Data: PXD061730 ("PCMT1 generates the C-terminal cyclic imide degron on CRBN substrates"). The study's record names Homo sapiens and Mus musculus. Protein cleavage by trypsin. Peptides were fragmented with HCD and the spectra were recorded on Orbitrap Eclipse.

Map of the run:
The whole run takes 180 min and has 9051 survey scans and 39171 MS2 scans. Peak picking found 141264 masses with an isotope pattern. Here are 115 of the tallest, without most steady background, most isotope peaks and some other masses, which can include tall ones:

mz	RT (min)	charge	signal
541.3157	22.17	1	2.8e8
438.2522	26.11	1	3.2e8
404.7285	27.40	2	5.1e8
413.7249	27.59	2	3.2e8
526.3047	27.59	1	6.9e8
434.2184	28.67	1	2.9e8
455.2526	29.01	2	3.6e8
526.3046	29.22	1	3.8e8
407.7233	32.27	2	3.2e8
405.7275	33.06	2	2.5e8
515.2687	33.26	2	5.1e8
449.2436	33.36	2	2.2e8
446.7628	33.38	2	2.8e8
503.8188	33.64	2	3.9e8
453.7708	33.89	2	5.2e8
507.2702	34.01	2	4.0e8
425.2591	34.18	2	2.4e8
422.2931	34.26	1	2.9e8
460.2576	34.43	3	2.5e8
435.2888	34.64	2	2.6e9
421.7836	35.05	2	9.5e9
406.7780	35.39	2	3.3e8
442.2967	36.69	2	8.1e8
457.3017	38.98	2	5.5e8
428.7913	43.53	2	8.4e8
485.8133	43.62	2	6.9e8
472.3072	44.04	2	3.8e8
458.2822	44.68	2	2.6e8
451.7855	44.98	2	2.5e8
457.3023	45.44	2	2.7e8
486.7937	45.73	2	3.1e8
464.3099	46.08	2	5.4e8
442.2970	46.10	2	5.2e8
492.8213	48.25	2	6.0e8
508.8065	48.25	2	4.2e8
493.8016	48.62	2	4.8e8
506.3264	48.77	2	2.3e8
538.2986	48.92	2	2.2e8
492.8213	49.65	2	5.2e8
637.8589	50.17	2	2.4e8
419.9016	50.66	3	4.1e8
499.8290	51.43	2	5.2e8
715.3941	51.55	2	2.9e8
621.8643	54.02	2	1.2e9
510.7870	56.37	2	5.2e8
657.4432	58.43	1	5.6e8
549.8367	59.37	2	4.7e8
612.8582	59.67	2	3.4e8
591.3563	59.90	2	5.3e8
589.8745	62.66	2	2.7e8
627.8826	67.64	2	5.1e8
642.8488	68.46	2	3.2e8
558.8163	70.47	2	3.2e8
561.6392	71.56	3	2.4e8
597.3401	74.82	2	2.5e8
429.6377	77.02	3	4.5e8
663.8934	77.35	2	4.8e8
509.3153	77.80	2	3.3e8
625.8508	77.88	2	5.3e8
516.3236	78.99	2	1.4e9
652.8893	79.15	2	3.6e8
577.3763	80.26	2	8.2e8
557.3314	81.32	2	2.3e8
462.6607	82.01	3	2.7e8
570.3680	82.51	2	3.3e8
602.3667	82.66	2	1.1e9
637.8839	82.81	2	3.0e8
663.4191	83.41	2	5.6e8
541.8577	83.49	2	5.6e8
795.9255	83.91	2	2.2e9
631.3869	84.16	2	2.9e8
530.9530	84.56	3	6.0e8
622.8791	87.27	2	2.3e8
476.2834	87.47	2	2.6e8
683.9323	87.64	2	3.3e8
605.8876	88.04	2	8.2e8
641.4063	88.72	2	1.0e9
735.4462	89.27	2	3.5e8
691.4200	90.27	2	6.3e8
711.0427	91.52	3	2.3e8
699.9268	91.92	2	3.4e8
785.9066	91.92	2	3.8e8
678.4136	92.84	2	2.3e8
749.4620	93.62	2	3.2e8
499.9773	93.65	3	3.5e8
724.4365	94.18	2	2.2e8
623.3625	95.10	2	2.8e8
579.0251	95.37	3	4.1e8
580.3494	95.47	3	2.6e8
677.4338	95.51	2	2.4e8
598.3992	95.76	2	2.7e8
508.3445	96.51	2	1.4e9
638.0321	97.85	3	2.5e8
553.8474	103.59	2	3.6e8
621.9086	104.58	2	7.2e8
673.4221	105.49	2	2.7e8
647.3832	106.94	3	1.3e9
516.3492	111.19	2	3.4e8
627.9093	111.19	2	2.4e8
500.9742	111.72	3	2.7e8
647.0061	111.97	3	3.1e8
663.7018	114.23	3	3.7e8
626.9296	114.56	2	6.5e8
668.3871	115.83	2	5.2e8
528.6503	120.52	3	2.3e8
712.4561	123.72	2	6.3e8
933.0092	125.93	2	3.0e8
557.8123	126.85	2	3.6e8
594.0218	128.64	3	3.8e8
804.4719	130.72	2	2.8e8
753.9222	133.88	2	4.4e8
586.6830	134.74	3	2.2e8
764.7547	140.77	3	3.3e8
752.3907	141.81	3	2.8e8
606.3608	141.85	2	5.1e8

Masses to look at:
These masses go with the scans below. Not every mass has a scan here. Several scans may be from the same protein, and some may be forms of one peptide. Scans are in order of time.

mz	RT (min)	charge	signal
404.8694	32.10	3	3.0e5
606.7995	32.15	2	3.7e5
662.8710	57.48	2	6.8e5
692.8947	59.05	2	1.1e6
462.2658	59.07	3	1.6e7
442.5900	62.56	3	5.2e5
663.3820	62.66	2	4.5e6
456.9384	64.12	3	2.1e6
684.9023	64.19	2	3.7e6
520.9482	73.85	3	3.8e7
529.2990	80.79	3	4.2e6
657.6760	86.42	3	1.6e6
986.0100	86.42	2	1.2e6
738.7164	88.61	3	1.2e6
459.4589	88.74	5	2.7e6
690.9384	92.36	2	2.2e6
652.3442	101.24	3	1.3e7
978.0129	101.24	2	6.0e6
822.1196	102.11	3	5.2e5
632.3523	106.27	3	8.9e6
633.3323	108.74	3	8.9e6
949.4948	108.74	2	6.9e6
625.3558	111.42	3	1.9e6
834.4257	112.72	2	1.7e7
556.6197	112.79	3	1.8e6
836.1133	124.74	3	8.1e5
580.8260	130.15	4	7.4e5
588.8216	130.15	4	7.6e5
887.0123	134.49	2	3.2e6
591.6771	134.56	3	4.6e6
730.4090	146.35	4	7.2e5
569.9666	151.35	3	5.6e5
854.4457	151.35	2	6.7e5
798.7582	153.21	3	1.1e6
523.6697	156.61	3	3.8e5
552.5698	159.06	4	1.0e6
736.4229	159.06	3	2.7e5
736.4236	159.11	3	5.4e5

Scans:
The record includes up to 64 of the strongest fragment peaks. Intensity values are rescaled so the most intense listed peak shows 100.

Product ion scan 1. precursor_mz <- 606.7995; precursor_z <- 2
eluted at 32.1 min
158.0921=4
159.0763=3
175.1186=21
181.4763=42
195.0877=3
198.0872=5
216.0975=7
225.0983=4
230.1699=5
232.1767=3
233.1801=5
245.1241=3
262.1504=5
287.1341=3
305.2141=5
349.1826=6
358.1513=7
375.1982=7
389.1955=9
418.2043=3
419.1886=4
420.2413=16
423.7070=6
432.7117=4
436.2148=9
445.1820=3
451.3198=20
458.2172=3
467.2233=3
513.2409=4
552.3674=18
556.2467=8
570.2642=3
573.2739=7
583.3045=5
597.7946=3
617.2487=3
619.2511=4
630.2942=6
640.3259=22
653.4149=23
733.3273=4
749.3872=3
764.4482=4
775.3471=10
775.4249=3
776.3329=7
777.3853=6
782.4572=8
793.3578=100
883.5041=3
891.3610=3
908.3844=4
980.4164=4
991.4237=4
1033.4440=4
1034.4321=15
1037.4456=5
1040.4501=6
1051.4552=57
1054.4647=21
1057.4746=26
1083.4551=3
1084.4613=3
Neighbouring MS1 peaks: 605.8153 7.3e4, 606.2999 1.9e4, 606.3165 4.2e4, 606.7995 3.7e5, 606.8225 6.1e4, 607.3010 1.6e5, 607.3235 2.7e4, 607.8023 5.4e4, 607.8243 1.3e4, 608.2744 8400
Peaks accounted for:
158.0921,y1-NH3
175.1186,y1
195.0877,int. GH
225.0983,int. HS
245.1241,y2-NH3
262.1504,y2
305.2141,whole tag
349.1826,y3
358.1513,int. YGH
389.1955,b4++
418.2043,y4-H2O
419.1886,y4-NH3
420.2413,b1
423.7070,b5-H2O++
432.7117,b5++
436.2148,y4
445.1820,int. YGHS
467.2233,b6-H2O++
556.2467,y5-NH3
573.2739,y5
583.3045,b2
597.7946,precursor-H2O++
630.2942,y6
640.3259,b3
749.3872,a4
775.3471,y7-H2O
776.3329,y7-NH3
777.3853,b4
793.3578,y7
Top candidate: [TMTpro]-DYGHSSSR
Assignment confidence: firm
Alternatives: n/a
Protein: RNA-binding motif protein, X chromosome (Rbmx, Q9WV02) (or a close relative)

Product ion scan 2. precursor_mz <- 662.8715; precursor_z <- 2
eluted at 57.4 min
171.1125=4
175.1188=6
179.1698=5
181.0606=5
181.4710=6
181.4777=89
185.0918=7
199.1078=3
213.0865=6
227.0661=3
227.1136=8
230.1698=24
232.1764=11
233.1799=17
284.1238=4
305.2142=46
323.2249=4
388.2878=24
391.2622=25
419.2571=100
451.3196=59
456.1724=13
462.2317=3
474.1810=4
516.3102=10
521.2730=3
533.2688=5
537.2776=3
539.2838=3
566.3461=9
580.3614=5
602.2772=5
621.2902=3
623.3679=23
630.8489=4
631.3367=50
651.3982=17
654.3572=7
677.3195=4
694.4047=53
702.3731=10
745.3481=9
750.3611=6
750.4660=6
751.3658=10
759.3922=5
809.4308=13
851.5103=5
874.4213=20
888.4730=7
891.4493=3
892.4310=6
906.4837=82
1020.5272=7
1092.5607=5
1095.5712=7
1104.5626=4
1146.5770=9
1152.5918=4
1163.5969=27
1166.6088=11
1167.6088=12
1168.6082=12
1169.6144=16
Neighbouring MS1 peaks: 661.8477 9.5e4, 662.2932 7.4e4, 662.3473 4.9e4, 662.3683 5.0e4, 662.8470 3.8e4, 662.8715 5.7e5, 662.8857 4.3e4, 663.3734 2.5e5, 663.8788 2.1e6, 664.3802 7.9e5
Peaks accounted for:
185.0918,int. PN[Deamidated]-CO
213.0865,int. PN[Deamidated]
284.1238,int. PN[Deamidated]A
305.2142,whole tag
391.2622,a1
419.2571,b1
451.3196,y1
456.1724,int. PN[Deamidated]AGD
516.3102,b2
566.3461,y2
623.3679,y3
631.3367,b3
654.3572,precursor-NH3++
694.4047,y4
702.3731,b4
759.3922,b5
809.4308,y5
874.4213,b6
888.4730,y6-H2O
906.4837,y6
Top candidate: [TMTpro]-NPN[Deamidated]AGDK[TMTpro]
Assignment confidence: firm
Alternatives: n/a
Protein: DnaJ homolog subfamily A member 2 (Dnaja2, Q9QYJ0)

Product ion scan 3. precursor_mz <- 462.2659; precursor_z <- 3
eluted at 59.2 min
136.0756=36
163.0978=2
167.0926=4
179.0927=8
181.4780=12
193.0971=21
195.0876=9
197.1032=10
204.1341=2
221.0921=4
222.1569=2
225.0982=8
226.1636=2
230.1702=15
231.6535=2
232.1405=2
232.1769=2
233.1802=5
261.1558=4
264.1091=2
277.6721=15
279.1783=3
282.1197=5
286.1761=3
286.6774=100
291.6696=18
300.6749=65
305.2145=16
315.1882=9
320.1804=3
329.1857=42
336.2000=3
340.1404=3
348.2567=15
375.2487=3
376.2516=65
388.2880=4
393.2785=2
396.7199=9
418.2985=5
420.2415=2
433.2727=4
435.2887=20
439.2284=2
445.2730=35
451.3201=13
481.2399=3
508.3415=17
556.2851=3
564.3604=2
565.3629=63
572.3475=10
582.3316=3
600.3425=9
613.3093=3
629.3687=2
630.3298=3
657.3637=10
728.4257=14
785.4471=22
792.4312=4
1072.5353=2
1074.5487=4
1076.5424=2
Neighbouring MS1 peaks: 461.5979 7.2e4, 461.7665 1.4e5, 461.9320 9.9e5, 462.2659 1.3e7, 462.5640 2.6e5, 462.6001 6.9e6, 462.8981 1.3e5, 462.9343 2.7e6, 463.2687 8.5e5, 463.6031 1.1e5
Peaks accounted for:
136.0756,imm(Y)
167.0926,int. HG-CO
193.0971,int. GY-CO
195.0876,int. HG
197.1032,int. SH-CO
221.0921,int. GY
225.0982,int. SH
226.1636,y1++
264.1091,int. SHG-H2O
282.1197,int. SHG
291.6696,b3-H2O++
300.6749,b3++
305.2145,whole tag
320.1804,b4-H2O++
329.1857,b4++
348.2567,a1
376.2516,b1
435.2887,a2
439.2284,b6++
445.2730,b2-H2O
451.3201,y1
508.3415,y2
565.3629,y3
572.3475,a3
582.3316,b3-H2O
600.3425,b3
629.3687,a4
657.3637,b4
728.4257,y4
785.4471,y5
Top candidate: [TMTpro]-ASHGYGGK[TMTpro]
Assignment confidence: firm
Alternatives: n/a
Protein: Src substrate cortactin (Cttn, Q60598)

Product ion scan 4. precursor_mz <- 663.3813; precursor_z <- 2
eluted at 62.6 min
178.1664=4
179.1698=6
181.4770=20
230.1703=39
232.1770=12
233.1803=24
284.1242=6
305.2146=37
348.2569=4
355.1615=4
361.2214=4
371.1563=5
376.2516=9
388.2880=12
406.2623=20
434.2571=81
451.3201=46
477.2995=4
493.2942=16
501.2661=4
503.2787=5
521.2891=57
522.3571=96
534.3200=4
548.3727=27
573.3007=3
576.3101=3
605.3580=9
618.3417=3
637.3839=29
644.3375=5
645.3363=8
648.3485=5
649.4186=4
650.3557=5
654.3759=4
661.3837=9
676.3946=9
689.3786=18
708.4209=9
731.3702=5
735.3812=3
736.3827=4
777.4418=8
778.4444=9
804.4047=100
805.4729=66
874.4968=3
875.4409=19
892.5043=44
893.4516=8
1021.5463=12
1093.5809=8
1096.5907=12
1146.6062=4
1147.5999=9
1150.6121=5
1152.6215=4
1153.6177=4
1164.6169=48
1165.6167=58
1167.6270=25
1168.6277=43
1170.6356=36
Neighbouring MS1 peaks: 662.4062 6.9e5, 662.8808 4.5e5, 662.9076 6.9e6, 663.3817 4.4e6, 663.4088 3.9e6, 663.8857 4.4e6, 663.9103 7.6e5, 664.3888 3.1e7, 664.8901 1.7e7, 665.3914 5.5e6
Peaks accounted for:
284.1242,int. PAD
305.2146,whole tag
355.1615,int. PADA
371.1563,int. SPAD
406.2623,a1
434.2571,b1
451.3201,y1
493.2942,a2
503.2787,b2-H2O
521.2891,b2
522.3571,y2
618.3417,b3
637.3839,y3
654.3759,precursor-H2O++
661.3837,a4
689.3786,b4
708.4209,y4
804.4047,b5
805.4729,y5
874.4968,y6-H2O
875.4409,b6
892.5043,y6
Top candidate: [TMTpro]-ESPADAK[TMTpro]
Assignment confidence: firm
Alternatives: n/a
Protein: RNA-binding motif protein, X chromosome (Rbmx, Q9WV02) (or a close relative)

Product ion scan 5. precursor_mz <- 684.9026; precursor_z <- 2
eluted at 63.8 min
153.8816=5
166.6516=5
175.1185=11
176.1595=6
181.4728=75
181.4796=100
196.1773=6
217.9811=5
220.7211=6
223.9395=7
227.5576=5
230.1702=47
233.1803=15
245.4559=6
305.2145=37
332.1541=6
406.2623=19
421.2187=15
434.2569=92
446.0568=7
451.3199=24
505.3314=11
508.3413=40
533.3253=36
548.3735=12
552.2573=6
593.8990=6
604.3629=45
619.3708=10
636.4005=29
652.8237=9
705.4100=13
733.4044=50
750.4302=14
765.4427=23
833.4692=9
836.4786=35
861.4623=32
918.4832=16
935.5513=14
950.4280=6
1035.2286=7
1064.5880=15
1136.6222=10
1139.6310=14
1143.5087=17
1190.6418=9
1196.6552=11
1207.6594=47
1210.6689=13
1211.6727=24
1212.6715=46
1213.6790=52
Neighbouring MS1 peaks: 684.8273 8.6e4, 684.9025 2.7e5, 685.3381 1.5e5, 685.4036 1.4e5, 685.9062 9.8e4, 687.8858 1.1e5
Peaks accounted for:
305.2145,whole tag
406.2623,a1
434.2569,b1
451.3199,y1
505.3314,a2
508.3413,y2
533.3253,b2
604.3629,b3
619.3708,y3-NH3
636.4005,y3
705.4100,a4
733.4044,b4
765.4427,y4
833.4692,a5
836.4786,y5
861.4623,b5
918.4832,b6
935.5513,y6
Top candidate: [TMTpro]-EVAEQGK[TMTpro]
Assignment confidence: firm
Alternatives: n/a
Protein: Disks large homolog 4 (Dlg4, Q62108)

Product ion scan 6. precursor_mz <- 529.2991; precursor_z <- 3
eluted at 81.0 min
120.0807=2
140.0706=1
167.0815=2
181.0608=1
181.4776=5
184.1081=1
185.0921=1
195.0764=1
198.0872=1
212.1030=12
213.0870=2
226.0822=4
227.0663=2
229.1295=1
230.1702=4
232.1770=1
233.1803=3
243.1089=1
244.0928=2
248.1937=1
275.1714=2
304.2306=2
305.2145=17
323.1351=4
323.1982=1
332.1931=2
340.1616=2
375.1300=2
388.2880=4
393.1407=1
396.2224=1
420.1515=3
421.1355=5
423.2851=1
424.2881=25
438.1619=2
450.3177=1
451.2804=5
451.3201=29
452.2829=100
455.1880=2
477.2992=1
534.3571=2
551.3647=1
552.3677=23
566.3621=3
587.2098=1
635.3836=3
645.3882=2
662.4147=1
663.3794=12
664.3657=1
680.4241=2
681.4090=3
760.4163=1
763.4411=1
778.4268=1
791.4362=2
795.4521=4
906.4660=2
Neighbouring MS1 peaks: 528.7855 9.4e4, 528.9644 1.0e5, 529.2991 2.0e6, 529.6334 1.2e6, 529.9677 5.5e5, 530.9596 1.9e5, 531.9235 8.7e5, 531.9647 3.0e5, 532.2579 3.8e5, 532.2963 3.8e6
Peaks accounted for:
305.2145,whole tag
451.3201,y1
534.3571,y2-H2O
552.3677,y2
662.4147,y3-H2O
680.4241,y3
763.4411,a4
778.4268,y4-NH3
791.4362,b4
795.4521,y4
906.4660,b5
Top candidate: [TMTpro]-NC[Carbamidomethyl]VLDQTK[TMTpro]
Assignment confidence: good
Alternatives: n/a
Protein: Integrin alpha-IIb (Itga2b, Q9QUM0)

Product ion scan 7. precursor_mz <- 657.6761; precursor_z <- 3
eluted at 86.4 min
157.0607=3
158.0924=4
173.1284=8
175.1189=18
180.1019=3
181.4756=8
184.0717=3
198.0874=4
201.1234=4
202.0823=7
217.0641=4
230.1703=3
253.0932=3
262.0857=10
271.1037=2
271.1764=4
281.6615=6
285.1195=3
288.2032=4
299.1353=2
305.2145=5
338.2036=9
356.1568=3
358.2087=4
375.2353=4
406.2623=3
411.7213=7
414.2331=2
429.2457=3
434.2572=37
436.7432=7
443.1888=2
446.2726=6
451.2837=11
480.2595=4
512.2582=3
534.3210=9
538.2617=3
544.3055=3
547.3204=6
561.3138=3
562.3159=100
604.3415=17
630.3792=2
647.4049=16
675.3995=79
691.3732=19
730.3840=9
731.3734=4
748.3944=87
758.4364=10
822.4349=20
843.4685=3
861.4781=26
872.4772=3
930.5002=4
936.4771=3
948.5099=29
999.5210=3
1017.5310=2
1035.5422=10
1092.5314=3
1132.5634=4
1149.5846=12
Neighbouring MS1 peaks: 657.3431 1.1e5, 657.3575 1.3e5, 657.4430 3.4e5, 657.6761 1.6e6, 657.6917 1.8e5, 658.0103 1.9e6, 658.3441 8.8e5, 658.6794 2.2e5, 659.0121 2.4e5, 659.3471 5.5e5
Peaks accounted for:
158.0924,y1-NH3
173.1284,int. SL-CO
175.1189,y1
184.0717,int. NS-H2O
201.1234,int. SL
202.0823,int. NS
262.0857,int. M[Oxidation]N
271.1764,y2-NH3
288.2032,y2
305.2145,whole tag
358.2087,y3-NH3
375.2353,y3
406.2623,a1
429.2457,y4-NH3
434.2572,b1
446.2726,y4
534.3210,a2
544.3055,b2-H2O
547.3204,y5
562.3159,b2
604.3415,y6
647.4049,a3
675.3995,b3
691.3732,y7
730.3840,y8-H2O
731.3734,y8-NH3
748.3944,y8
758.4364,b4-CH4SO
822.4349,b4
843.4685,y9-H2O
861.4781,y9
872.4772,b5-CH4SO
930.5002,y10-H2O
936.4771,b5
948.5099,y10
1017.5310,y11-H2O
1035.5422,y11
1092.5314,b7-H2O
1132.5634,y12-NH3
1149.5846,y12
Top candidate: [TMTpro]-EQLM[Oxidation]NSSLGSGTASLR
Assignment confidence: firm
Alternatives: n/a
Protein: Disks large homolog 4 (Dlg4, Q62108)

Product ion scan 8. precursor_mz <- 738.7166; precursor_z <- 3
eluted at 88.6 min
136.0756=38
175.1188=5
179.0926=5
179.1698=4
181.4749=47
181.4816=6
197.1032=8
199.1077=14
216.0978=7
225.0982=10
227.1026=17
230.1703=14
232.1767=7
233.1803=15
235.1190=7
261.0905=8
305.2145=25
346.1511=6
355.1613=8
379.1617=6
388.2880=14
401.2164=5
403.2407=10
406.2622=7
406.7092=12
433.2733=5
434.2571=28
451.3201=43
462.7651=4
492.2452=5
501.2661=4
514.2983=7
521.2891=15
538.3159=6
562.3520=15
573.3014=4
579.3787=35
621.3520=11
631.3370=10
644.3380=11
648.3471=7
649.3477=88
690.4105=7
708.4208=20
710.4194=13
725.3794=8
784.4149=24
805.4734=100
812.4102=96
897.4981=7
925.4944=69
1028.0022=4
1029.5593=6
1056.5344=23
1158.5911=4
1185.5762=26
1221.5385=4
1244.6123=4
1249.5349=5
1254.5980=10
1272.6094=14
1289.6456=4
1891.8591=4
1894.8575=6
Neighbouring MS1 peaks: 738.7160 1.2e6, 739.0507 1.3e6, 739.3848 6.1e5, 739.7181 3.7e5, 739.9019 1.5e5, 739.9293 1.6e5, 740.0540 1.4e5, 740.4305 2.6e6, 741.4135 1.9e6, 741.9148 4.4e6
Peaks accounted for:
136.0756,imm(Y)
197.1032,int. SH-CO
199.1077,int. PE-CO
216.0978,int. SQ
225.0982,int. SH
227.1026,int. PE
235.1190,int. HP
261.0905,int. ME
305.2145,whole tag
355.1613,int. PEQ
379.1617,int. SQY
403.2407,y4++
406.2622,a1
434.2571,b1
451.3201,y1
462.7651,y5-H2O++
492.2452,int. SQYL
521.2891,b2
562.3520,y2-NH3
579.3787,y2
621.3520,a3
631.3370,b3-H2O
649.3477,b3
690.4105,y3-H2O
708.4208,y3
784.4149,a4
805.4734,y4
812.4102,b4
897.4981,a5
925.4944,b5
1029.5593,y6
1056.5344,b6
1185.5762,b7
1244.6123,a8
1254.5980,b8-H2O
1272.6094,b8
1289.6456,y8
Top candidate: [TMTpro]-ESQYLMESHPEQK[TMTpro]
Assignment confidence: firm
Alternatives: n/a
Protein: Spectrin beta chain, erythrocytic (Sptb, P15508)

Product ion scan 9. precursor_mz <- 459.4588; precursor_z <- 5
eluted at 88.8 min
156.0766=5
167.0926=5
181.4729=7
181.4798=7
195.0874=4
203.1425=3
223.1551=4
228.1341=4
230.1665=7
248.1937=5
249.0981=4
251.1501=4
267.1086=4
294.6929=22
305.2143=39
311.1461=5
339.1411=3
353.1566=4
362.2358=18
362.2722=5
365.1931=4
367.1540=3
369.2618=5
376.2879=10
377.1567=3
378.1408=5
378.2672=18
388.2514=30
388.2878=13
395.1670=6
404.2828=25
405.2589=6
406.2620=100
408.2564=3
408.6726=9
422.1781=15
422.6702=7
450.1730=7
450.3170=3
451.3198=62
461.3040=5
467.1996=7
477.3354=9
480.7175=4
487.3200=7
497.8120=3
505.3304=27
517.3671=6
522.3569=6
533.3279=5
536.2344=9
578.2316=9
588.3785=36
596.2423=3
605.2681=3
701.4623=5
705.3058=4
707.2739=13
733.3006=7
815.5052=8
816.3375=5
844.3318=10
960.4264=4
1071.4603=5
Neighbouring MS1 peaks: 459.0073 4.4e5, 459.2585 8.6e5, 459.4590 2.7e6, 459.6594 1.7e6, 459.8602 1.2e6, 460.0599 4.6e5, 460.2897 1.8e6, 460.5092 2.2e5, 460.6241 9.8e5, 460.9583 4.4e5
Peaks accounted for:
167.0926,int. GH-CO
195.0874,int. GH
223.1551,int. HI-CO
228.1341,int. VQ
249.0981,int. EH-H2O
251.1501,int. HI
267.1086,int. EH
294.6929,y2++
305.2143,whole tag
339.1411,int. GSGH
365.1931,int. HIN
377.1567,int. HQE-H2O
378.2672,a1
395.1670,int. HQE
406.2620,b1
408.2564,y4++
451.3198,y1
477.3354,a2
487.3200,b2-H2O
505.3304,b2
533.3279,y6++
588.3785,y2
701.4623,y3
815.5052,y4
Top candidate: [TMTpro]-TVQGSGHQEHINIHK[TMTpro]
Assignment confidence: firm
Alternatives: n/a
Protein: Src substrate cortactin (Cttn, Q60598)

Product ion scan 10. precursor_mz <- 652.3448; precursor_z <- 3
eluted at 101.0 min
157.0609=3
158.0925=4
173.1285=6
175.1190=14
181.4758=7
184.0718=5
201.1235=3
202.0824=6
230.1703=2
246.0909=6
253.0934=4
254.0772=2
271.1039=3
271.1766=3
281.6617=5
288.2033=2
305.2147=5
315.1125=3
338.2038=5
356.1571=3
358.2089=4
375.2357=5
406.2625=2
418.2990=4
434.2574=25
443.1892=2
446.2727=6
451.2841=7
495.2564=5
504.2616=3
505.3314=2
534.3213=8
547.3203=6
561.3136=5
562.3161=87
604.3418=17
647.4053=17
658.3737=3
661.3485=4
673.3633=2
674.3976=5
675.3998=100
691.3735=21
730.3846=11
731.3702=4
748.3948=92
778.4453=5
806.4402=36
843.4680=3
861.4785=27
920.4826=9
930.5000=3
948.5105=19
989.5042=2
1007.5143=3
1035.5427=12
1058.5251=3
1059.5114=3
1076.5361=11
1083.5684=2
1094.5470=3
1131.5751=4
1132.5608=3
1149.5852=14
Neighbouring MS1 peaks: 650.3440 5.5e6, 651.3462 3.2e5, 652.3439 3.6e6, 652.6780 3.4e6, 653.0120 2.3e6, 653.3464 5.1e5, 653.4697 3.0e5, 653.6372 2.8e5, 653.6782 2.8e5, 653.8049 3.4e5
Relative to scan 7, this peptide measures about 15.99 Da lighter. Recurring here: that scan's y5, y6, y7, y8, y9, y10, y11 and y12. Shifted by that mass: scan 7's b4 to 806.4402, b5 to 920.4826.
Peaks accounted for:
158.0925,y1-NH3
173.1285,int. SL-CO
175.1190,y1
184.0718,int. NS-H2O
201.1235,int. SL
202.0824,int. NS
246.0909,int. MN
271.1766,y2-NH3
288.2033,y2
305.2147,whole tag
358.2089,y3-NH3
375.2357,y3
406.2625,a1
434.2574,b1
446.2727,y4
534.3213,a2
547.3203,y5
562.3161,b2
604.3418,y6
647.4053,a3
658.3737,b3-NH3
673.3633,y7-H2O
675.3998,b3
691.3735,y7
730.3846,y8-H2O
731.3702,y8-NH3
748.3948,y8
778.4453,a4
806.4402,b4
843.4680,y9-H2O
861.4785,y9
920.4826,b5
930.5000,y10-H2O
948.5105,y10
989.5042,b6-H2O
1007.5143,b6
1035.5427,y11
1076.5361,b7-H2O
1094.5470,b7
1131.5751,y12-H2O
1132.5608,y12-NH3
1149.5852,y12
Top candidate: [TMTpro]-EQLMNSSLGSGTASLR
Assignment confidence: firm
Alternatives: n/a
Protein: Disks large homolog 4 (Dlg4, Q62108)

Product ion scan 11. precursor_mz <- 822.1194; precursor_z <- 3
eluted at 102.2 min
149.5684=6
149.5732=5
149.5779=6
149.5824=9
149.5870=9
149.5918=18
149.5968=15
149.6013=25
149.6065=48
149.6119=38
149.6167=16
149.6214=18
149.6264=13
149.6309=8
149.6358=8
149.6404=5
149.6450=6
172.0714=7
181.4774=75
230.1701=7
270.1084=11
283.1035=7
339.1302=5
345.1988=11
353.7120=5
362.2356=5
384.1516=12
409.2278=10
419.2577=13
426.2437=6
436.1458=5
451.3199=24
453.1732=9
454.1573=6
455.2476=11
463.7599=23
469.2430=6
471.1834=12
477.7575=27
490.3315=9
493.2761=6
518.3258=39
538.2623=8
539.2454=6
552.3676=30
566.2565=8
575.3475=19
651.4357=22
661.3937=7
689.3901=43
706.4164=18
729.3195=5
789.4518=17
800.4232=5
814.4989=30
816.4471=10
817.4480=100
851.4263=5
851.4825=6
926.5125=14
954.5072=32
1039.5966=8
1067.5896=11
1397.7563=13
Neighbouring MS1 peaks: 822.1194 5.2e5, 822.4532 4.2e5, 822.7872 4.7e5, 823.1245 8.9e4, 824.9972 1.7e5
Peaks accounted for:
172.0714,int. GN
270.1084,int. PGD
362.2356,b1
384.1516,int. PGDN
419.2577,b2
451.3199,y1
469.2430,b7-NH3++
471.1834,int. PGDNS
477.7575,b7++
490.3315,a3
518.3258,b3
552.3676,y2
575.3475,b4
651.4357,y3
661.3937,a5
689.3901,b5
789.4518,a6
800.4232,b6-NH3
814.4989,y4
816.4471,precursor-NH3+++
817.4480,b6
926.5125,a7
954.5072,b7
1039.5966,a8
1067.5896,b8
1397.7563,y10
Top candidate: [TMTpro]-GGVGNQHIPGDNSIYVTK[TMTpro]
Assignment confidence: firm
Alternatives: n/a
Protein: Disks large homolog 4 (Dlg4, Q62108) (or a close relative)

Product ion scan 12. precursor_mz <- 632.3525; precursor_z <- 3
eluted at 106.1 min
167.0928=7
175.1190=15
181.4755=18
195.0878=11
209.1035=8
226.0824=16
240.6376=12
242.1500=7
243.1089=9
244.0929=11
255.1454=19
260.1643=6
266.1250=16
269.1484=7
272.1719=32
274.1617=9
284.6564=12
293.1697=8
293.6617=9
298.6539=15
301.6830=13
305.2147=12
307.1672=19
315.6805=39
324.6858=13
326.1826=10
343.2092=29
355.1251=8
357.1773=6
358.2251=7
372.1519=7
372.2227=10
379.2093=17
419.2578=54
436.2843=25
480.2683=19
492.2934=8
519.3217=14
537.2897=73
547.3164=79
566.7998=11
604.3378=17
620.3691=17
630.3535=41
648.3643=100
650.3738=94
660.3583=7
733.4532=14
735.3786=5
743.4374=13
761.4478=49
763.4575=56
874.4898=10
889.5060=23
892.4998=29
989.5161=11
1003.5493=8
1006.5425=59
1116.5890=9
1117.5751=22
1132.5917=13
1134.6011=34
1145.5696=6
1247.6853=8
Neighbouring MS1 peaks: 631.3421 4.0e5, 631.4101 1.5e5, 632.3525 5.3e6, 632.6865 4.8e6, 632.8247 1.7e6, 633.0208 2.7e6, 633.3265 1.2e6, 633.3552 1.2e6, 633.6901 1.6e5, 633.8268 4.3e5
Peaks accounted for:
167.0928,int. GH-CO
175.1190,y1
195.0878,int. GH
209.1035,int. HA
226.0824,int. NE-H2O
240.6376,y4++
242.1500,int. LQ
243.1089,int. QN
244.0929,int. NE
255.1454,y2-NH3
266.1250,int. GHA
269.1484,y5++
272.1719,y2
305.2147,whole tag
326.1826,y3-NH3
343.2092,y3
357.1773,int. NEI
372.1519,int. QNE
379.2093,int. LGHA
419.2578,b1
480.2683,y4
519.3217,a2
537.2897,y5
547.3164,b2
620.3691,a3
630.3535,b3-H2O
648.3643,b3
650.3738,y6
733.4532,a4
743.4374,b4-H2O
761.4478,b4
763.4575,y7
874.4898,y8-H2O
889.5060,b5
892.4998,y8
989.5161,y9-NH3
1003.5493,b6
1006.5425,y9
1116.5890,y10-H2O
1117.5751,y10-NH3
1132.5917,b7
1134.6011,y10
1247.6853,y11
Top candidate: [TMTpro]-NQTLQNEILGHAPR
Assignment confidence: firm
Alternatives: n/a
Protein: Spectrin beta chain, erythrocytic (Sptb, P15508)

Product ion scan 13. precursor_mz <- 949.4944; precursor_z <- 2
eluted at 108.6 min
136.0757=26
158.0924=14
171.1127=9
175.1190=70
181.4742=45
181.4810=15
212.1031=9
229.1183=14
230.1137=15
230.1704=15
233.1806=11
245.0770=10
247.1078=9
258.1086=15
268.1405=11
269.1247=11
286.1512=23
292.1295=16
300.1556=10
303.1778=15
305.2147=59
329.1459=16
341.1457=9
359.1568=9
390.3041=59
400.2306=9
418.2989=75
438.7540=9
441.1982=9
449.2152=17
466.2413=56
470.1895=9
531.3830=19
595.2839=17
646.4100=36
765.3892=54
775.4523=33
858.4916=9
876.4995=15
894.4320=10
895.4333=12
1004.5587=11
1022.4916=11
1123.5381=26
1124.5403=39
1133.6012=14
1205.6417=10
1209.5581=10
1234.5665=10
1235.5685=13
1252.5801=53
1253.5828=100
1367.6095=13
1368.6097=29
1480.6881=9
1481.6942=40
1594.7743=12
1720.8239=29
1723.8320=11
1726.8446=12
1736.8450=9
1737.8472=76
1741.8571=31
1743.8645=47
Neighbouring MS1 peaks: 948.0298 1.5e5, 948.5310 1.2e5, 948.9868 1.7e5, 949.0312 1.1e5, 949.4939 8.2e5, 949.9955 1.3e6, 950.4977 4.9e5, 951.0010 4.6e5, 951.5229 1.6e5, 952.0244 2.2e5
Peaks accounted for:
136.0757,imm(Y)
158.0924,y1-NH3
171.1127,int. AV
175.1190,y1
212.1031,int. TQ-H2O
229.1183,int. LD
230.1137,int. TQ
245.0770,int. DE
258.1086,int. QE
286.1512,y2-NH3
292.1295,int. YQ
300.1556,int. EAV
303.1778,y2
305.2147,whole tag
329.1459,int. QEA
341.1457,int. ETQ-H2O
359.1568,int. ETQ
390.3041,a1
418.2989,b1
449.2152,y3-NH3
466.2413,y3
531.3830,b2
595.2839,y4
646.4100,b3
765.3892,y6
775.4523,b4
858.4916,b5-H2O
876.4995,b5
894.4320,y7
1004.5587,b6
1022.4916,y8
1123.5381,y9
1133.6012,b7
1234.5665,y10-H2O
1235.5685,y10-H2O iso1
1252.5801,y10
1367.6095,y11
1480.6881,y12
Top candidate: [TMTpro]-ILDETQEAVEYQR
Assignment confidence: firm
Alternatives: n/a
Protein: Charged multivesicular body protein 6 (Chmp6, P0C0A3)

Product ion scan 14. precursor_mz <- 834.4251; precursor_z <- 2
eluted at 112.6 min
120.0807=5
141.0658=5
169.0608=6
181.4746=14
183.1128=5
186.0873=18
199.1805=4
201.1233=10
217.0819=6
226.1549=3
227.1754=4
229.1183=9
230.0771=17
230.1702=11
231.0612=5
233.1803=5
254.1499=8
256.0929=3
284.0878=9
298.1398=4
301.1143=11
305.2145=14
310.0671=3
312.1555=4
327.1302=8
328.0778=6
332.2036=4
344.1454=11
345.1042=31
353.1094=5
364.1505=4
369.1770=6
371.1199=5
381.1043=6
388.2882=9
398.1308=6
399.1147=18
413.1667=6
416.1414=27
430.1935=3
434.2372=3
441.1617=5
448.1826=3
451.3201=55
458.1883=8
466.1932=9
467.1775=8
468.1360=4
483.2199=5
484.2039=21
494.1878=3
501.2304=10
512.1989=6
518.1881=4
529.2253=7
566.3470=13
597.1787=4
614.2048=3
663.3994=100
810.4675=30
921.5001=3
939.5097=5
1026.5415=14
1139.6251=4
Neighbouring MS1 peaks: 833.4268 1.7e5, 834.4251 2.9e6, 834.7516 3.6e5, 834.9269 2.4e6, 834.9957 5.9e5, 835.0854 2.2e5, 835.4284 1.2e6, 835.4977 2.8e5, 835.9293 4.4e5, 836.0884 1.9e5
Peaks accounted for:
120.0807,imm(F)
169.0608,b2-NH3
183.1128,int. LS-H2O
186.0873,b2
199.1805,int. LL-CO
201.1233,int. LS
217.0819,int. SE
227.1754,int. LL
229.1183,int. DL
230.0771,int. ND
231.0612,int. DD
284.0878,b3-NH3
301.1143,b3
305.2145,whole tag
344.1454,int. DDL
345.1042,int. NDD
364.1505,int. SEF
398.1308,b4-H2O
399.1147,b4-NH3
416.1414,b4
451.3201,y1
458.1883,int. NDDL
501.2304,a5
512.1989,b5-NH3
529.2253,b5
566.3470,y2
663.3994,y3
810.4675,y4
921.5001,y5-H2O
939.5097,y5
1026.5415,y6
1139.6251,y7
Top candidate: ANDDLLSEFPDK[TMTpro]
Assignment confidence: firm
Alternatives: n/a
Protein: Disks large homolog 4 (Dlg4, Q62108)

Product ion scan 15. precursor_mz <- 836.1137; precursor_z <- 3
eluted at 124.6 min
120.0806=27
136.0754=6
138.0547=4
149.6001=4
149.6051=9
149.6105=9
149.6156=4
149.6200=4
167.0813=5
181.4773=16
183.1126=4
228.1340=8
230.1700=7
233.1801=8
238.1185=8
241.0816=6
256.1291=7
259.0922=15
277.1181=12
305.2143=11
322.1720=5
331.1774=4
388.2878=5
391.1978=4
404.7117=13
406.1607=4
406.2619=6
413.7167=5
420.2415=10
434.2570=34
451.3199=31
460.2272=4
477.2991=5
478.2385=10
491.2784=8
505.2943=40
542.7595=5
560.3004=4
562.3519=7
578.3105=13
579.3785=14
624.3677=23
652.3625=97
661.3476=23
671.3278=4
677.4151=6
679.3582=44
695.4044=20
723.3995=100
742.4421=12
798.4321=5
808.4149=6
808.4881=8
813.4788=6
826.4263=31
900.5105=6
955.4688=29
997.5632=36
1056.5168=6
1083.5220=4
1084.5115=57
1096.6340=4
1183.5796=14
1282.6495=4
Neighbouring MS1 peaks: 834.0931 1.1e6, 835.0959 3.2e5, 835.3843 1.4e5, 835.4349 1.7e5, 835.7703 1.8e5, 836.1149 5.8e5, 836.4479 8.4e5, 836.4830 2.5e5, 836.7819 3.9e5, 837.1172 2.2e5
Peaks accounted for:
120.0806,imm(F)
136.0754,imm(Y)
228.1340,int. VQ
238.1185,int. PSA-H2O
241.0816,int. EE-H2O
256.1291,int. PSA
259.0922,int. EE
277.1181,int. FE
305.2143,whole tag
406.1607,int. FEE
420.2415,b1
451.3199,y1
491.2784,b2
560.3004,b3-H2O
562.3519,y2-NH3
578.3105,b3
579.3785,y2
661.3476,b4-H2O
679.3582,b4
742.4421,y3
798.4321,a5
808.4149,b5-H2O
813.4788,y4
826.4263,b5
900.5105,y5
955.4688,b6
997.5632,y6
1056.5168,a7
1084.5115,b7
1096.6340,y7
1183.5796,b8
1282.6495,b9
Top candidate: [TMTpro]-N[Deamidated]ASTFEEVVQVPSAYQK[TMTpro]
Assignment confidence: firm
Alternatives: n/a
Protein: Src substrate cortactin (Cttn, Q60598)

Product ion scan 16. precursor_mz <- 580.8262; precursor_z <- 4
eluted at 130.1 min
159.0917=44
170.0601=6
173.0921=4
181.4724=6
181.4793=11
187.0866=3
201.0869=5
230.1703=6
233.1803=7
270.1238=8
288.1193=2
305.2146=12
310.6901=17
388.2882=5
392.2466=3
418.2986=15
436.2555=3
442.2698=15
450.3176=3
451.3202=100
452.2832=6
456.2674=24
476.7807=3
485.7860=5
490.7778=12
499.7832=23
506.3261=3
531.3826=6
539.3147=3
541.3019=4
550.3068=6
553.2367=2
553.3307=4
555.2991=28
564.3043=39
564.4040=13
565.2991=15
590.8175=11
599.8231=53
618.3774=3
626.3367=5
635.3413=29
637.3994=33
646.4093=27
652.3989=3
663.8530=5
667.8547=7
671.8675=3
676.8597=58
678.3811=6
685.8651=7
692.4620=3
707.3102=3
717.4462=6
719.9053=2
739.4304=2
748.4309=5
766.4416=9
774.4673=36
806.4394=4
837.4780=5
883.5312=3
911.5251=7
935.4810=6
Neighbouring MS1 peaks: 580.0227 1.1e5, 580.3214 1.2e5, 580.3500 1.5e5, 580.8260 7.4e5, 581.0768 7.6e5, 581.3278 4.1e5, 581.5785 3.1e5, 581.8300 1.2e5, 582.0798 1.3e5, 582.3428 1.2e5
Peaks accounted for:
159.0917,imm(W)
173.0921,int. AT
201.0869,int. EA
288.1193,int. SEA
305.2146,whole tag
310.6901,y2-NH3++
418.2986,b1
451.3202,y1
456.2674,b6++
490.7778,b7-H2O++
499.7832,b7++
531.3826,b2
555.2991,b8-H2O++
564.3043,b8++
590.8175,b9-H2O++
599.8231,b9++
626.3367,b10-H2O++
635.3413,b10++
637.3994,y2
646.4093,b3
676.8597,b11-H2O++
685.8651,b11++
717.4462,b4
748.4309,y3-H2O
766.4416,y3
774.4673,b5
837.4780,y4
883.5312,a6
911.5251,b6
935.4810,b15++
Top candidate: [TMTpro]-LIDAGHSEAATIAEWK[TMTpro]
Assignment confidence: firm
Alternatives: n/a
Protein: Spectrin beta chain, erythrocytic (Sptb, P15508)

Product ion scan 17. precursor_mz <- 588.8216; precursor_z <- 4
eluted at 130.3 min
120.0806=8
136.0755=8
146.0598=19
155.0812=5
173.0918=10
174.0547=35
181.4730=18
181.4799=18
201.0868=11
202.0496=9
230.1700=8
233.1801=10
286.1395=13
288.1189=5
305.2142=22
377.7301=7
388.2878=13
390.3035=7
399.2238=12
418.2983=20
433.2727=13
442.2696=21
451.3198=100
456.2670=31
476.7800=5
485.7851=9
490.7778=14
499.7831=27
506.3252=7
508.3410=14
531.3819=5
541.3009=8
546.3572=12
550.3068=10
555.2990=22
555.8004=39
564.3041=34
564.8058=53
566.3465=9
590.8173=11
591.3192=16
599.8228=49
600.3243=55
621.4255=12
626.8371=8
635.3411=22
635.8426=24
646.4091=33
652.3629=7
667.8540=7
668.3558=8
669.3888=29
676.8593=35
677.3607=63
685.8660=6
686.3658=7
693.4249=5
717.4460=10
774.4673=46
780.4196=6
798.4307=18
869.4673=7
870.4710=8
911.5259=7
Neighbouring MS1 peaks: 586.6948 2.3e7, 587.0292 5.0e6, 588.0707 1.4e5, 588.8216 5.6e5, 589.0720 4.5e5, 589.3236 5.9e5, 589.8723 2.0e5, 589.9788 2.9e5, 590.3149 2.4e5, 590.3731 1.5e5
Compared with scan 16, this peptide measures about 31.98 Da heavier. Shared peaks include scan 16's b6, b6++, b7++, b8++, b9++, b10++, b11++ and y1. Shifted by that mass: scan 16's y2 to 669.3888, y3 to 798.4307, y4 to 869.4673.
Peaks accounted for:
155.0812,int. AT-H2O
173.0918,int. AT
201.0868,int. EA
288.1189,int. SEA
305.2142,whole tag
390.3035,a1
418.2983,b1
451.3198,y1
456.2670,b6++
490.7778,b7-H2O++
499.7831,b7++
531.3819,b2
555.2990,b8-H2O++
564.3041,b8++
590.8173,b9-H2O++
599.8228,b9++
600.3243,b9++ iso1
635.3411,b10++
635.8426,b10++ iso1
646.4091,b3
652.3629,y2-NH3
669.3888,y2
676.8593,b11-H2O++
685.8660,b11++
686.3658,b11++ iso1
717.4460,b4
774.4673,b5
780.4196,y3-H2O
798.4307,y3
869.4673,y4
911.5259,b6
Top candidate: [TMTpro]-LIDAGHSEAATIAEW[Dioxidation]K[TMTpro]
Assignment confidence: good
Alternatives: n/a
Protein: Spectrin beta chain, erythrocytic (Sptb, P15508)

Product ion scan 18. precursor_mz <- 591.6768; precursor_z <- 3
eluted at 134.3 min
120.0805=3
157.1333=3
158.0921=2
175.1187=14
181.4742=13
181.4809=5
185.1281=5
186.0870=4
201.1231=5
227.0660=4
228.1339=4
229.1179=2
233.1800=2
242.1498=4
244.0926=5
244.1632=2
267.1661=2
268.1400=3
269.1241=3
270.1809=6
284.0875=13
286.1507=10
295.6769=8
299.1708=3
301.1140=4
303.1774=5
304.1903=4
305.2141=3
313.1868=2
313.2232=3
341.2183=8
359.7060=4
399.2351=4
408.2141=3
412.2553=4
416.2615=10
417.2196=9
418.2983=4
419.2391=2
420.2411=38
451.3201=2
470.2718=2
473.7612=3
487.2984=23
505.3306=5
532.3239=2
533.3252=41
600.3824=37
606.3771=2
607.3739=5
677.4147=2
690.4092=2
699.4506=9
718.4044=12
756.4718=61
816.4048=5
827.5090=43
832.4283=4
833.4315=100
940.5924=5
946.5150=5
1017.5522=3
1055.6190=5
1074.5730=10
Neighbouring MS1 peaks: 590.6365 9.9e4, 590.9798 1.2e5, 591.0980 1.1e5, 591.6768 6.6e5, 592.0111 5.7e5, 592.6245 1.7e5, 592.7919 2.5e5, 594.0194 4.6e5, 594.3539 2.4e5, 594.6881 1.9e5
Peaks accounted for:
157.1333,int. LA-CO
158.0921,y1-NH3
175.1187,y1
185.1281,int. LA
186.0870,int. GQ
201.1231,int. DL-CO
228.1339,int. AGV
229.1179,int. DL
242.1498,int. IQ
244.0926,int. QD
270.1809,int. GVI
286.1507,y2-NH3
299.1708,int. LGQ
301.1140,int. GQD
303.1774,y2
305.2141,whole tag
313.1868,int. AIQ
341.2183,int. LAGV
399.2351,y3-NH3
416.2615,y3
420.2411,b1
470.2718,y4-NH3
487.2984,y4
505.3306,a2
533.3252,b2
600.3824,y5
690.4092,a4
699.4506,y6
718.4044,b4
756.4718,y7
816.4048,b5-NH3
827.5090,y8
833.4315,b5
940.5924,y9
946.5150,b6
1017.5522,b7
1055.6190,y10
1074.5730,b8
Top candidate: [TMTpro]-DLGQDLAGVIAIQR
Assignment confidence: firm
Alternatives: n/a
Protein: Spectrin beta chain, erythrocytic (Sptb, P15508)

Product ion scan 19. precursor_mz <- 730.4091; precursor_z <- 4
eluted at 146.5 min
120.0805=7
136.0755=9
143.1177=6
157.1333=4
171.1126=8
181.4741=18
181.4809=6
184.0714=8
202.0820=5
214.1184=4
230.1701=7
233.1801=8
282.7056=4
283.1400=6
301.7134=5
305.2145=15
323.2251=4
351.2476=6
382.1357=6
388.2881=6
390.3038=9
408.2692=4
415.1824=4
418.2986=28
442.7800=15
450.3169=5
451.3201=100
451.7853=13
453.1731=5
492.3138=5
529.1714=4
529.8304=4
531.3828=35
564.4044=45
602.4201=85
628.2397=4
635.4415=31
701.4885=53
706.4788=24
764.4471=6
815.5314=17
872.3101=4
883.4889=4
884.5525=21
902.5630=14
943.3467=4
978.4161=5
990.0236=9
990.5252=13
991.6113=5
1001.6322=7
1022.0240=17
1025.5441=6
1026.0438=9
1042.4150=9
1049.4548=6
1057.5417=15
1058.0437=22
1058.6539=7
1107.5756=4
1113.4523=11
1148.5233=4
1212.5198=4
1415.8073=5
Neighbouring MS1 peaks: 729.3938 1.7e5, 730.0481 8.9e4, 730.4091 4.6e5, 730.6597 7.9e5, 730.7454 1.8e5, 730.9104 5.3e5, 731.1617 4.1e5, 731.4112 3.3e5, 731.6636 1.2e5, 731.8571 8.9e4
Peaks accounted for:
143.1177,int. AV-CO
171.1126,int. AV
184.0714,int. NS-H2O
202.0820,int. NS
214.1184,int. VN
282.7056,y2++
305.2145,whole tag
382.1357,int. HED
390.3038,a1
415.1824,int. GLED
418.2986,b1
451.3201,y1
453.1731,int. HEDA
529.1714,int. M[Oxidation]HED
531.3828,b2
564.4044,y2
602.4201,b3
635.4415,y3
701.4885,b4
706.4788,y4
815.5314,b5
884.5525,b6-H2O
902.5630,b6
991.6113,y7
1001.6322,b7
1022.0240,b16++
1057.5417,b17++
1058.0437,b17++ iso1
1058.6539,b8
1415.8073,b11
Top candidate: [TMTpro]-ILAVNSVGLEDVM[Oxidation]HEDAVAALK[TMTpro]
Assignment confidence: firm
Alternatives: n/a
Protein: Disks large homolog 4 (Dlg4, Q62108)

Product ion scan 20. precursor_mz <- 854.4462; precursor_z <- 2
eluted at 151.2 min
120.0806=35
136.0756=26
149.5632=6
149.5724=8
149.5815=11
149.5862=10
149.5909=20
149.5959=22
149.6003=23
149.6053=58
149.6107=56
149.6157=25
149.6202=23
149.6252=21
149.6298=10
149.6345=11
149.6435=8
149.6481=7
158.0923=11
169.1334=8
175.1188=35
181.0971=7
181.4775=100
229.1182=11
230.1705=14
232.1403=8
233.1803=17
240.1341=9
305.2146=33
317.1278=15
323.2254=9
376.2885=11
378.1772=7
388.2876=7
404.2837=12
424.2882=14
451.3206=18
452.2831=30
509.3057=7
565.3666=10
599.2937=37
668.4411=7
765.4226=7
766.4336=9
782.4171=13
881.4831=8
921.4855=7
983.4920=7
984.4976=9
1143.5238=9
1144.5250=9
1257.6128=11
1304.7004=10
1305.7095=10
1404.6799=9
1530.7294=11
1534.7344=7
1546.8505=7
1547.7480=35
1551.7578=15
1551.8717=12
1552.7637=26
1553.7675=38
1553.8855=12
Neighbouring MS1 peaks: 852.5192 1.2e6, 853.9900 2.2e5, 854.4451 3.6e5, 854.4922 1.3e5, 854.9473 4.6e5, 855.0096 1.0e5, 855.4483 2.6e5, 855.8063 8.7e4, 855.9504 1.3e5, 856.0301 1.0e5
Peaks accounted for:
120.0806,imm(F)
136.0756,imm(Y)
158.0923,y1-NH3
175.1188,y1
232.1403,y2
305.2146,whole tag
317.1278,int. C[Carbamidomethyl]GV
378.1772,y3-NH3
424.2882,a1
452.2831,b1
565.3666,b2
599.2937,y5
782.4171,b4
881.4831,b5
983.4920,y9
1143.5238,y10
1144.5250,y10 iso1
Top candidate: [TMTpro]-FLC[Carbamidomethyl]GVVEGFYGR
Assignment confidence: firm
Alternatives: n/a
Protein: Protein O-GlcNAcase (Oga, Q9EQQ9)

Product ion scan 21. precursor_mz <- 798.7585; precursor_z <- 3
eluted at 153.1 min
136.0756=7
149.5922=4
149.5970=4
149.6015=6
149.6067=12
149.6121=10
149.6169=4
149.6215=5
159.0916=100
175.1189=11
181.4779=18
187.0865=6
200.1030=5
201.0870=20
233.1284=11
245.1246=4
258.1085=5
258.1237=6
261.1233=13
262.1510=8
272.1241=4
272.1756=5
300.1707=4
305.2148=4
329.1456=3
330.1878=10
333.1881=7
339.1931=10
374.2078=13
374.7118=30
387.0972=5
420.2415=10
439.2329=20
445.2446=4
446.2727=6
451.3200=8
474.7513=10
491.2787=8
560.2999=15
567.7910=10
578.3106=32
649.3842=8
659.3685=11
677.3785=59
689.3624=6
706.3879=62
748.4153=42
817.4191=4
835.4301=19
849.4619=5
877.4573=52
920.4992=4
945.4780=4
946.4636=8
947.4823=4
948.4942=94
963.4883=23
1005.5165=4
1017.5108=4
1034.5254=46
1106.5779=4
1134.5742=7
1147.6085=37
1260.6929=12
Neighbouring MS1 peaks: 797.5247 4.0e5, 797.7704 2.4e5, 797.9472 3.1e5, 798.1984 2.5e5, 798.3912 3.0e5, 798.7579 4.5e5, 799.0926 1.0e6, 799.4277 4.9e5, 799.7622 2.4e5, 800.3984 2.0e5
Peaks accounted for:
136.0756,imm(Y)
159.0916,imm(W)
175.1189,y1
200.1030,int. AQ
201.0870,int. AE
233.1284,int. PY-CO
245.1246,y2-NH3
258.1085,int. QE
258.1237,int. AW
261.1233,int. PY
262.1510,y2
272.1241,int. AEA
272.1756,int. WL-CO
300.1707,int. WL
305.2148,whole tag
329.1456,int. AQE
333.1881,y3
374.2078,int. PYL
420.2415,b1
445.2446,int. PYLA
446.2727,y4
491.2787,b2
560.2999,b3-H2O
578.3106,b3
649.3842,a4
659.3685,b4-H2O
677.3785,b4
689.3624,y6-NH3
706.3879,y6
748.4153,b5
817.4191,y7-H2O
835.4301,y7
849.4619,a6
877.4573,b6
920.4992,a7
945.4780,y8-H2O
946.4636,y8-NH3
948.4942,b7
963.4883,y8
1034.5254,y9
1106.5779,a8
1134.5742,b8
1147.6085,y10
1260.6929,y11
Top candidate: [TMTpro]-DASVAEAWLIAQEPYLASR
Assignment confidence: firm
Alternatives: n/a
Protein: Spectrin beta chain, erythrocytic (Sptb, P15508)

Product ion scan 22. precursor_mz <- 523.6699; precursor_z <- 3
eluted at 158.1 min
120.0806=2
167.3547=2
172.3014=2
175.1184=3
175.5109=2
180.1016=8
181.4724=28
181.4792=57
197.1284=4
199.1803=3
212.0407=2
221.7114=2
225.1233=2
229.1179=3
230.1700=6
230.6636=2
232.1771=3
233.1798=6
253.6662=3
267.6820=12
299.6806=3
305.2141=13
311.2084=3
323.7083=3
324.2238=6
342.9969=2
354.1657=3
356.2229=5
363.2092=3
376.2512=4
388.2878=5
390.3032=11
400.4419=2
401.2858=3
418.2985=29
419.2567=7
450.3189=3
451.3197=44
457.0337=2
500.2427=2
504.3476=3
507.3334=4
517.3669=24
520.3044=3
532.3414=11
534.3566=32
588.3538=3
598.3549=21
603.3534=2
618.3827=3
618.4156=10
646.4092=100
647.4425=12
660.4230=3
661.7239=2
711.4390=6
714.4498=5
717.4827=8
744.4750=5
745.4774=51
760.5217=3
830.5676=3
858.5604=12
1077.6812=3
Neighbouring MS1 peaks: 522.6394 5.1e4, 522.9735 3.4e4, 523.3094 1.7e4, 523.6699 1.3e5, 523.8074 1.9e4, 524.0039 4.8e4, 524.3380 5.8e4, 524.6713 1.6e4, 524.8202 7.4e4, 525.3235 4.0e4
Peaks accounted for:
229.1179,int. VE
267.6820,y2-CH4SO++
299.6806,y2++
305.2141,whole tag
324.2238,y3-CH4SO++
356.2229,y3++
390.3032,a1
418.2985,b1
451.3197,y1
517.3669,b2
534.3566,y2-CH4SO
598.3549,y2
618.4156,a3
646.4092,b3
647.4425,y3-CH4SO
711.4390,y3
717.4827,a4
745.4774,b4
760.5217,y4-CH4SO
830.5676,a5
858.5604,b5
Top candidate: [TMTpro]-IVEVLLM[Oxidation]K[TMTpro]
Assignment confidence: firm
Alternatives: n/a
Protein: RNA-binding motif protein, X chromosome (Rbmx, Q9WV02) (or a close relative)

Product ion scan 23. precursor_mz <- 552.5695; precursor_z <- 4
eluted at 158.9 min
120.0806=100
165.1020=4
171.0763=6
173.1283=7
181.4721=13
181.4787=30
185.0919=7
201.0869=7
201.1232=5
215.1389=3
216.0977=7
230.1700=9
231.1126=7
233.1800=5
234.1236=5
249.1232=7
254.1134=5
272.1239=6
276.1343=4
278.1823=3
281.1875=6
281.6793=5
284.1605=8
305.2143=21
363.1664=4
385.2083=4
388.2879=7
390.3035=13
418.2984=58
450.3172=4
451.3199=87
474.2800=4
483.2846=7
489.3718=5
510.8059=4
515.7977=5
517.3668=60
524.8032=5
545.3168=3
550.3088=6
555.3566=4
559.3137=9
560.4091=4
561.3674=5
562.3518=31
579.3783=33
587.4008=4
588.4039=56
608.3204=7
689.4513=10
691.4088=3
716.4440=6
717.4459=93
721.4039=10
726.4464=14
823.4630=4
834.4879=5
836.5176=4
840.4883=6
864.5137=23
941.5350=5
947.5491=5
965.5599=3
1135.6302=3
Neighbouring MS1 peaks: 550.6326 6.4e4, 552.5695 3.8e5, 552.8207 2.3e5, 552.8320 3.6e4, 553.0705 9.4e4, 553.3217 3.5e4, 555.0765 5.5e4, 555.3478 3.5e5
Peaks accounted for:
120.0806,imm(F)
173.1283,int. SL-CO
201.0869,int. AE
201.1232,int. SL
215.1389,int. LT
216.0977,int. TN
231.1126,int. FT-H2O
249.1232,int. FT
276.1343,int. FQ
281.6793,y2-NH3++
305.2143,whole tag
363.1664,int. TNF
390.3035,a1
418.2984,b1
451.3199,y1
489.3718,a2
517.3668,b2
560.4091,a3
561.3674,y2-H2O
562.3518,y2-NH3
579.3783,y2
588.4039,b3
689.4513,a4
717.4459,b4
726.4464,y3
823.4630,y4-NH3
836.5176,a5
840.4883,y4
864.5137,b5
941.5350,y5
947.5491,b6-H2O
965.5599,b6
1135.6302,b8-H2O
Top candidate: [TMTpro]-LVAEFTTSLTNFQK[TMTpro]
Assignment confidence: firm
Alternatives: n/a
Protein: Syntaxin-7 (Stx7, O70439)

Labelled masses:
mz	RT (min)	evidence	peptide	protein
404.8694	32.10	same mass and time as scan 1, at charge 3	[TMTpro]-DYGHSSSR	Rbmx (or a close relative)
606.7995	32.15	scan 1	[TMTpro]-DYGHSSSR	Rbmx (or a close relative)
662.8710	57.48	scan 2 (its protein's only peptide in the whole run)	[TMTpro]-NPN[Deamidated]AGDK[TMTpro]	Dnaja2 (rests on one peptide)
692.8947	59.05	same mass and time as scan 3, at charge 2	[TMTpro]-ASHGYGGK[TMTpro]	Cttn
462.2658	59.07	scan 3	[TMTpro]-ASHGYGGK[TMTpro]	Cttn
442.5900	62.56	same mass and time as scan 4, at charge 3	[TMTpro]-ESPADAK[TMTpro]	Rbmx (or a close relative)
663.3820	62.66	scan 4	[TMTpro]-ESPADAK[TMTpro]	Rbmx (or a close relative)
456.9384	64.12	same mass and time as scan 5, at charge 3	[TMTpro]-EVAEQGK[TMTpro]	Dlg4
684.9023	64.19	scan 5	[TMTpro]-EVAEQGK[TMTpro]	Dlg4
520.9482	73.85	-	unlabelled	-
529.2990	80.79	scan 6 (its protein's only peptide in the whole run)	[TMTpro]-NC[Carbamidomethyl]VLDQTK[TMTpro]	Itga2b (rests on one peptide)
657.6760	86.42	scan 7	[TMTpro]-EQLM[Oxidation]NSSLGSGTASLR	Dlg4
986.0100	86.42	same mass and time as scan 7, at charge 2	[TMTpro]-EQLM[Oxidation]NSSLGSGTASLR	Dlg4
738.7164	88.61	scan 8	[TMTpro]-ESQYLMESHPEQK[TMTpro]	Sptb
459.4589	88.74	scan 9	[TMTpro]-TVQGSGHQEHINIHK[TMTpro]	Cttn
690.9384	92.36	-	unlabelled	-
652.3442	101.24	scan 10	[TMTpro]-EQLMNSSLGSGTASLR	Dlg4
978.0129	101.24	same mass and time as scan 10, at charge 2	[TMTpro]-EQLMNSSLGSGTASLR	Dlg4
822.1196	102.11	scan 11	[TMTpro]-GGVGNQHIPGDNSIYVTK[TMTpro]	Dlg4 (or a close relative)
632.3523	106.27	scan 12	[TMTpro]-NQTLQNEILGHAPR	Sptb
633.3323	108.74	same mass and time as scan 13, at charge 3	[TMTpro]-ILDETQEAVEYQR	Chmp6
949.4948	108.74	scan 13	[TMTpro]-ILDETQEAVEYQR	Chmp6
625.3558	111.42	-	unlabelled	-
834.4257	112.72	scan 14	ANDDLLSEFPDK[TMTpro]	Dlg4
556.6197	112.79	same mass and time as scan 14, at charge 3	ANDDLLSEFPDK[TMTpro]	Dlg4
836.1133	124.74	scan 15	[TMTpro]-N[Deamidated]ASTFEEVVQVPSAYQK[TMTpro]	Cttn
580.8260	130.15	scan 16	[TMTpro]-LIDAGHSEAATIAEWK[TMTpro]	Sptb
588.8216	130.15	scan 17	[TMTpro]-LIDAGHSEAATIAEW[Dioxidation]K[TMTpro]	Sptb
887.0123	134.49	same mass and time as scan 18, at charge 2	[TMTpro]-DLGQDLAGVIAIQR	Sptb
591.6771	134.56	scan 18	[TMTpro]-DLGQDLAGVIAIQR	Sptb
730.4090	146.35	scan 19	[TMTpro]-ILAVNSVGLEDVM[Oxidation]HEDAVAALK[TMTpro]	Dlg4
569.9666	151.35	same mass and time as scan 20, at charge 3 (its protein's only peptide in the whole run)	[TMTpro]-FLC[Carbamidomethyl]GVVEGFYGR	Oga (rests on one peptide)
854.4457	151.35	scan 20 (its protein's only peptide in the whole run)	[TMTpro]-FLC[Carbamidomethyl]GVVEGFYGR	Oga (rests on one peptide)
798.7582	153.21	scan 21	[TMTpro]-DASVAEAWLIAQEPYLASR	Sptb
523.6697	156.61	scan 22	[TMTpro]-IVEVLLM[Oxidation]K[TMTpro]	Rbmx (or a close relative)
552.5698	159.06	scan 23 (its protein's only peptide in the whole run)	[TMTpro]-LVAEFTTSLTNFQK[TMTpro]	Stx7 (rests on one peptide)
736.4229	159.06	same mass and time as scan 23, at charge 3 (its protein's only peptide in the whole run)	[TMTpro]-LVAEFTTSLTNFQK[TMTpro]	Stx7 (rests on one peptide)
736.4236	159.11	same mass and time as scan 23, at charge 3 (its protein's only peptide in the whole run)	[TMTpro]-LVAEFTTSLTNFQK[TMTpro]	Stx7 (rests on one peptide)

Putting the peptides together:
- Scans 1, 4 and 22: 3 peptides of RNA-binding motif protein, X chromosome (Rbmx, Q9WV02). These scans cover residues 34-41, 57-63 and 245-252 of its 391 residues. Each could also come from a close relative.
- Scans 3, 9 and 15: 3 peptides of Src substrate cortactin (Cttn, Q60598). These scans cover residues 43-57, 80-87 and 320-336 of its 546 residues.
- Scans 5, 7, 10, 11, 14 and 19: 5 peptides of Disks large homolog 4 (Dlg4, Q62108). These scans cover residues 176-193, 212-233, 409-424, 547-558 and 618-624 of its 724 residues. 1 of the peptides could also come from a close relative.
- Scans 8, 12, 16, 17, 18 and 21: 5 peptides of Spectrin beta chain, erythrocytic (Sptb, P15508). These scans cover residues 974-987, 1009-1021, 1512-1525, 1748-1763 and 2008-2026 of its 2128 residues.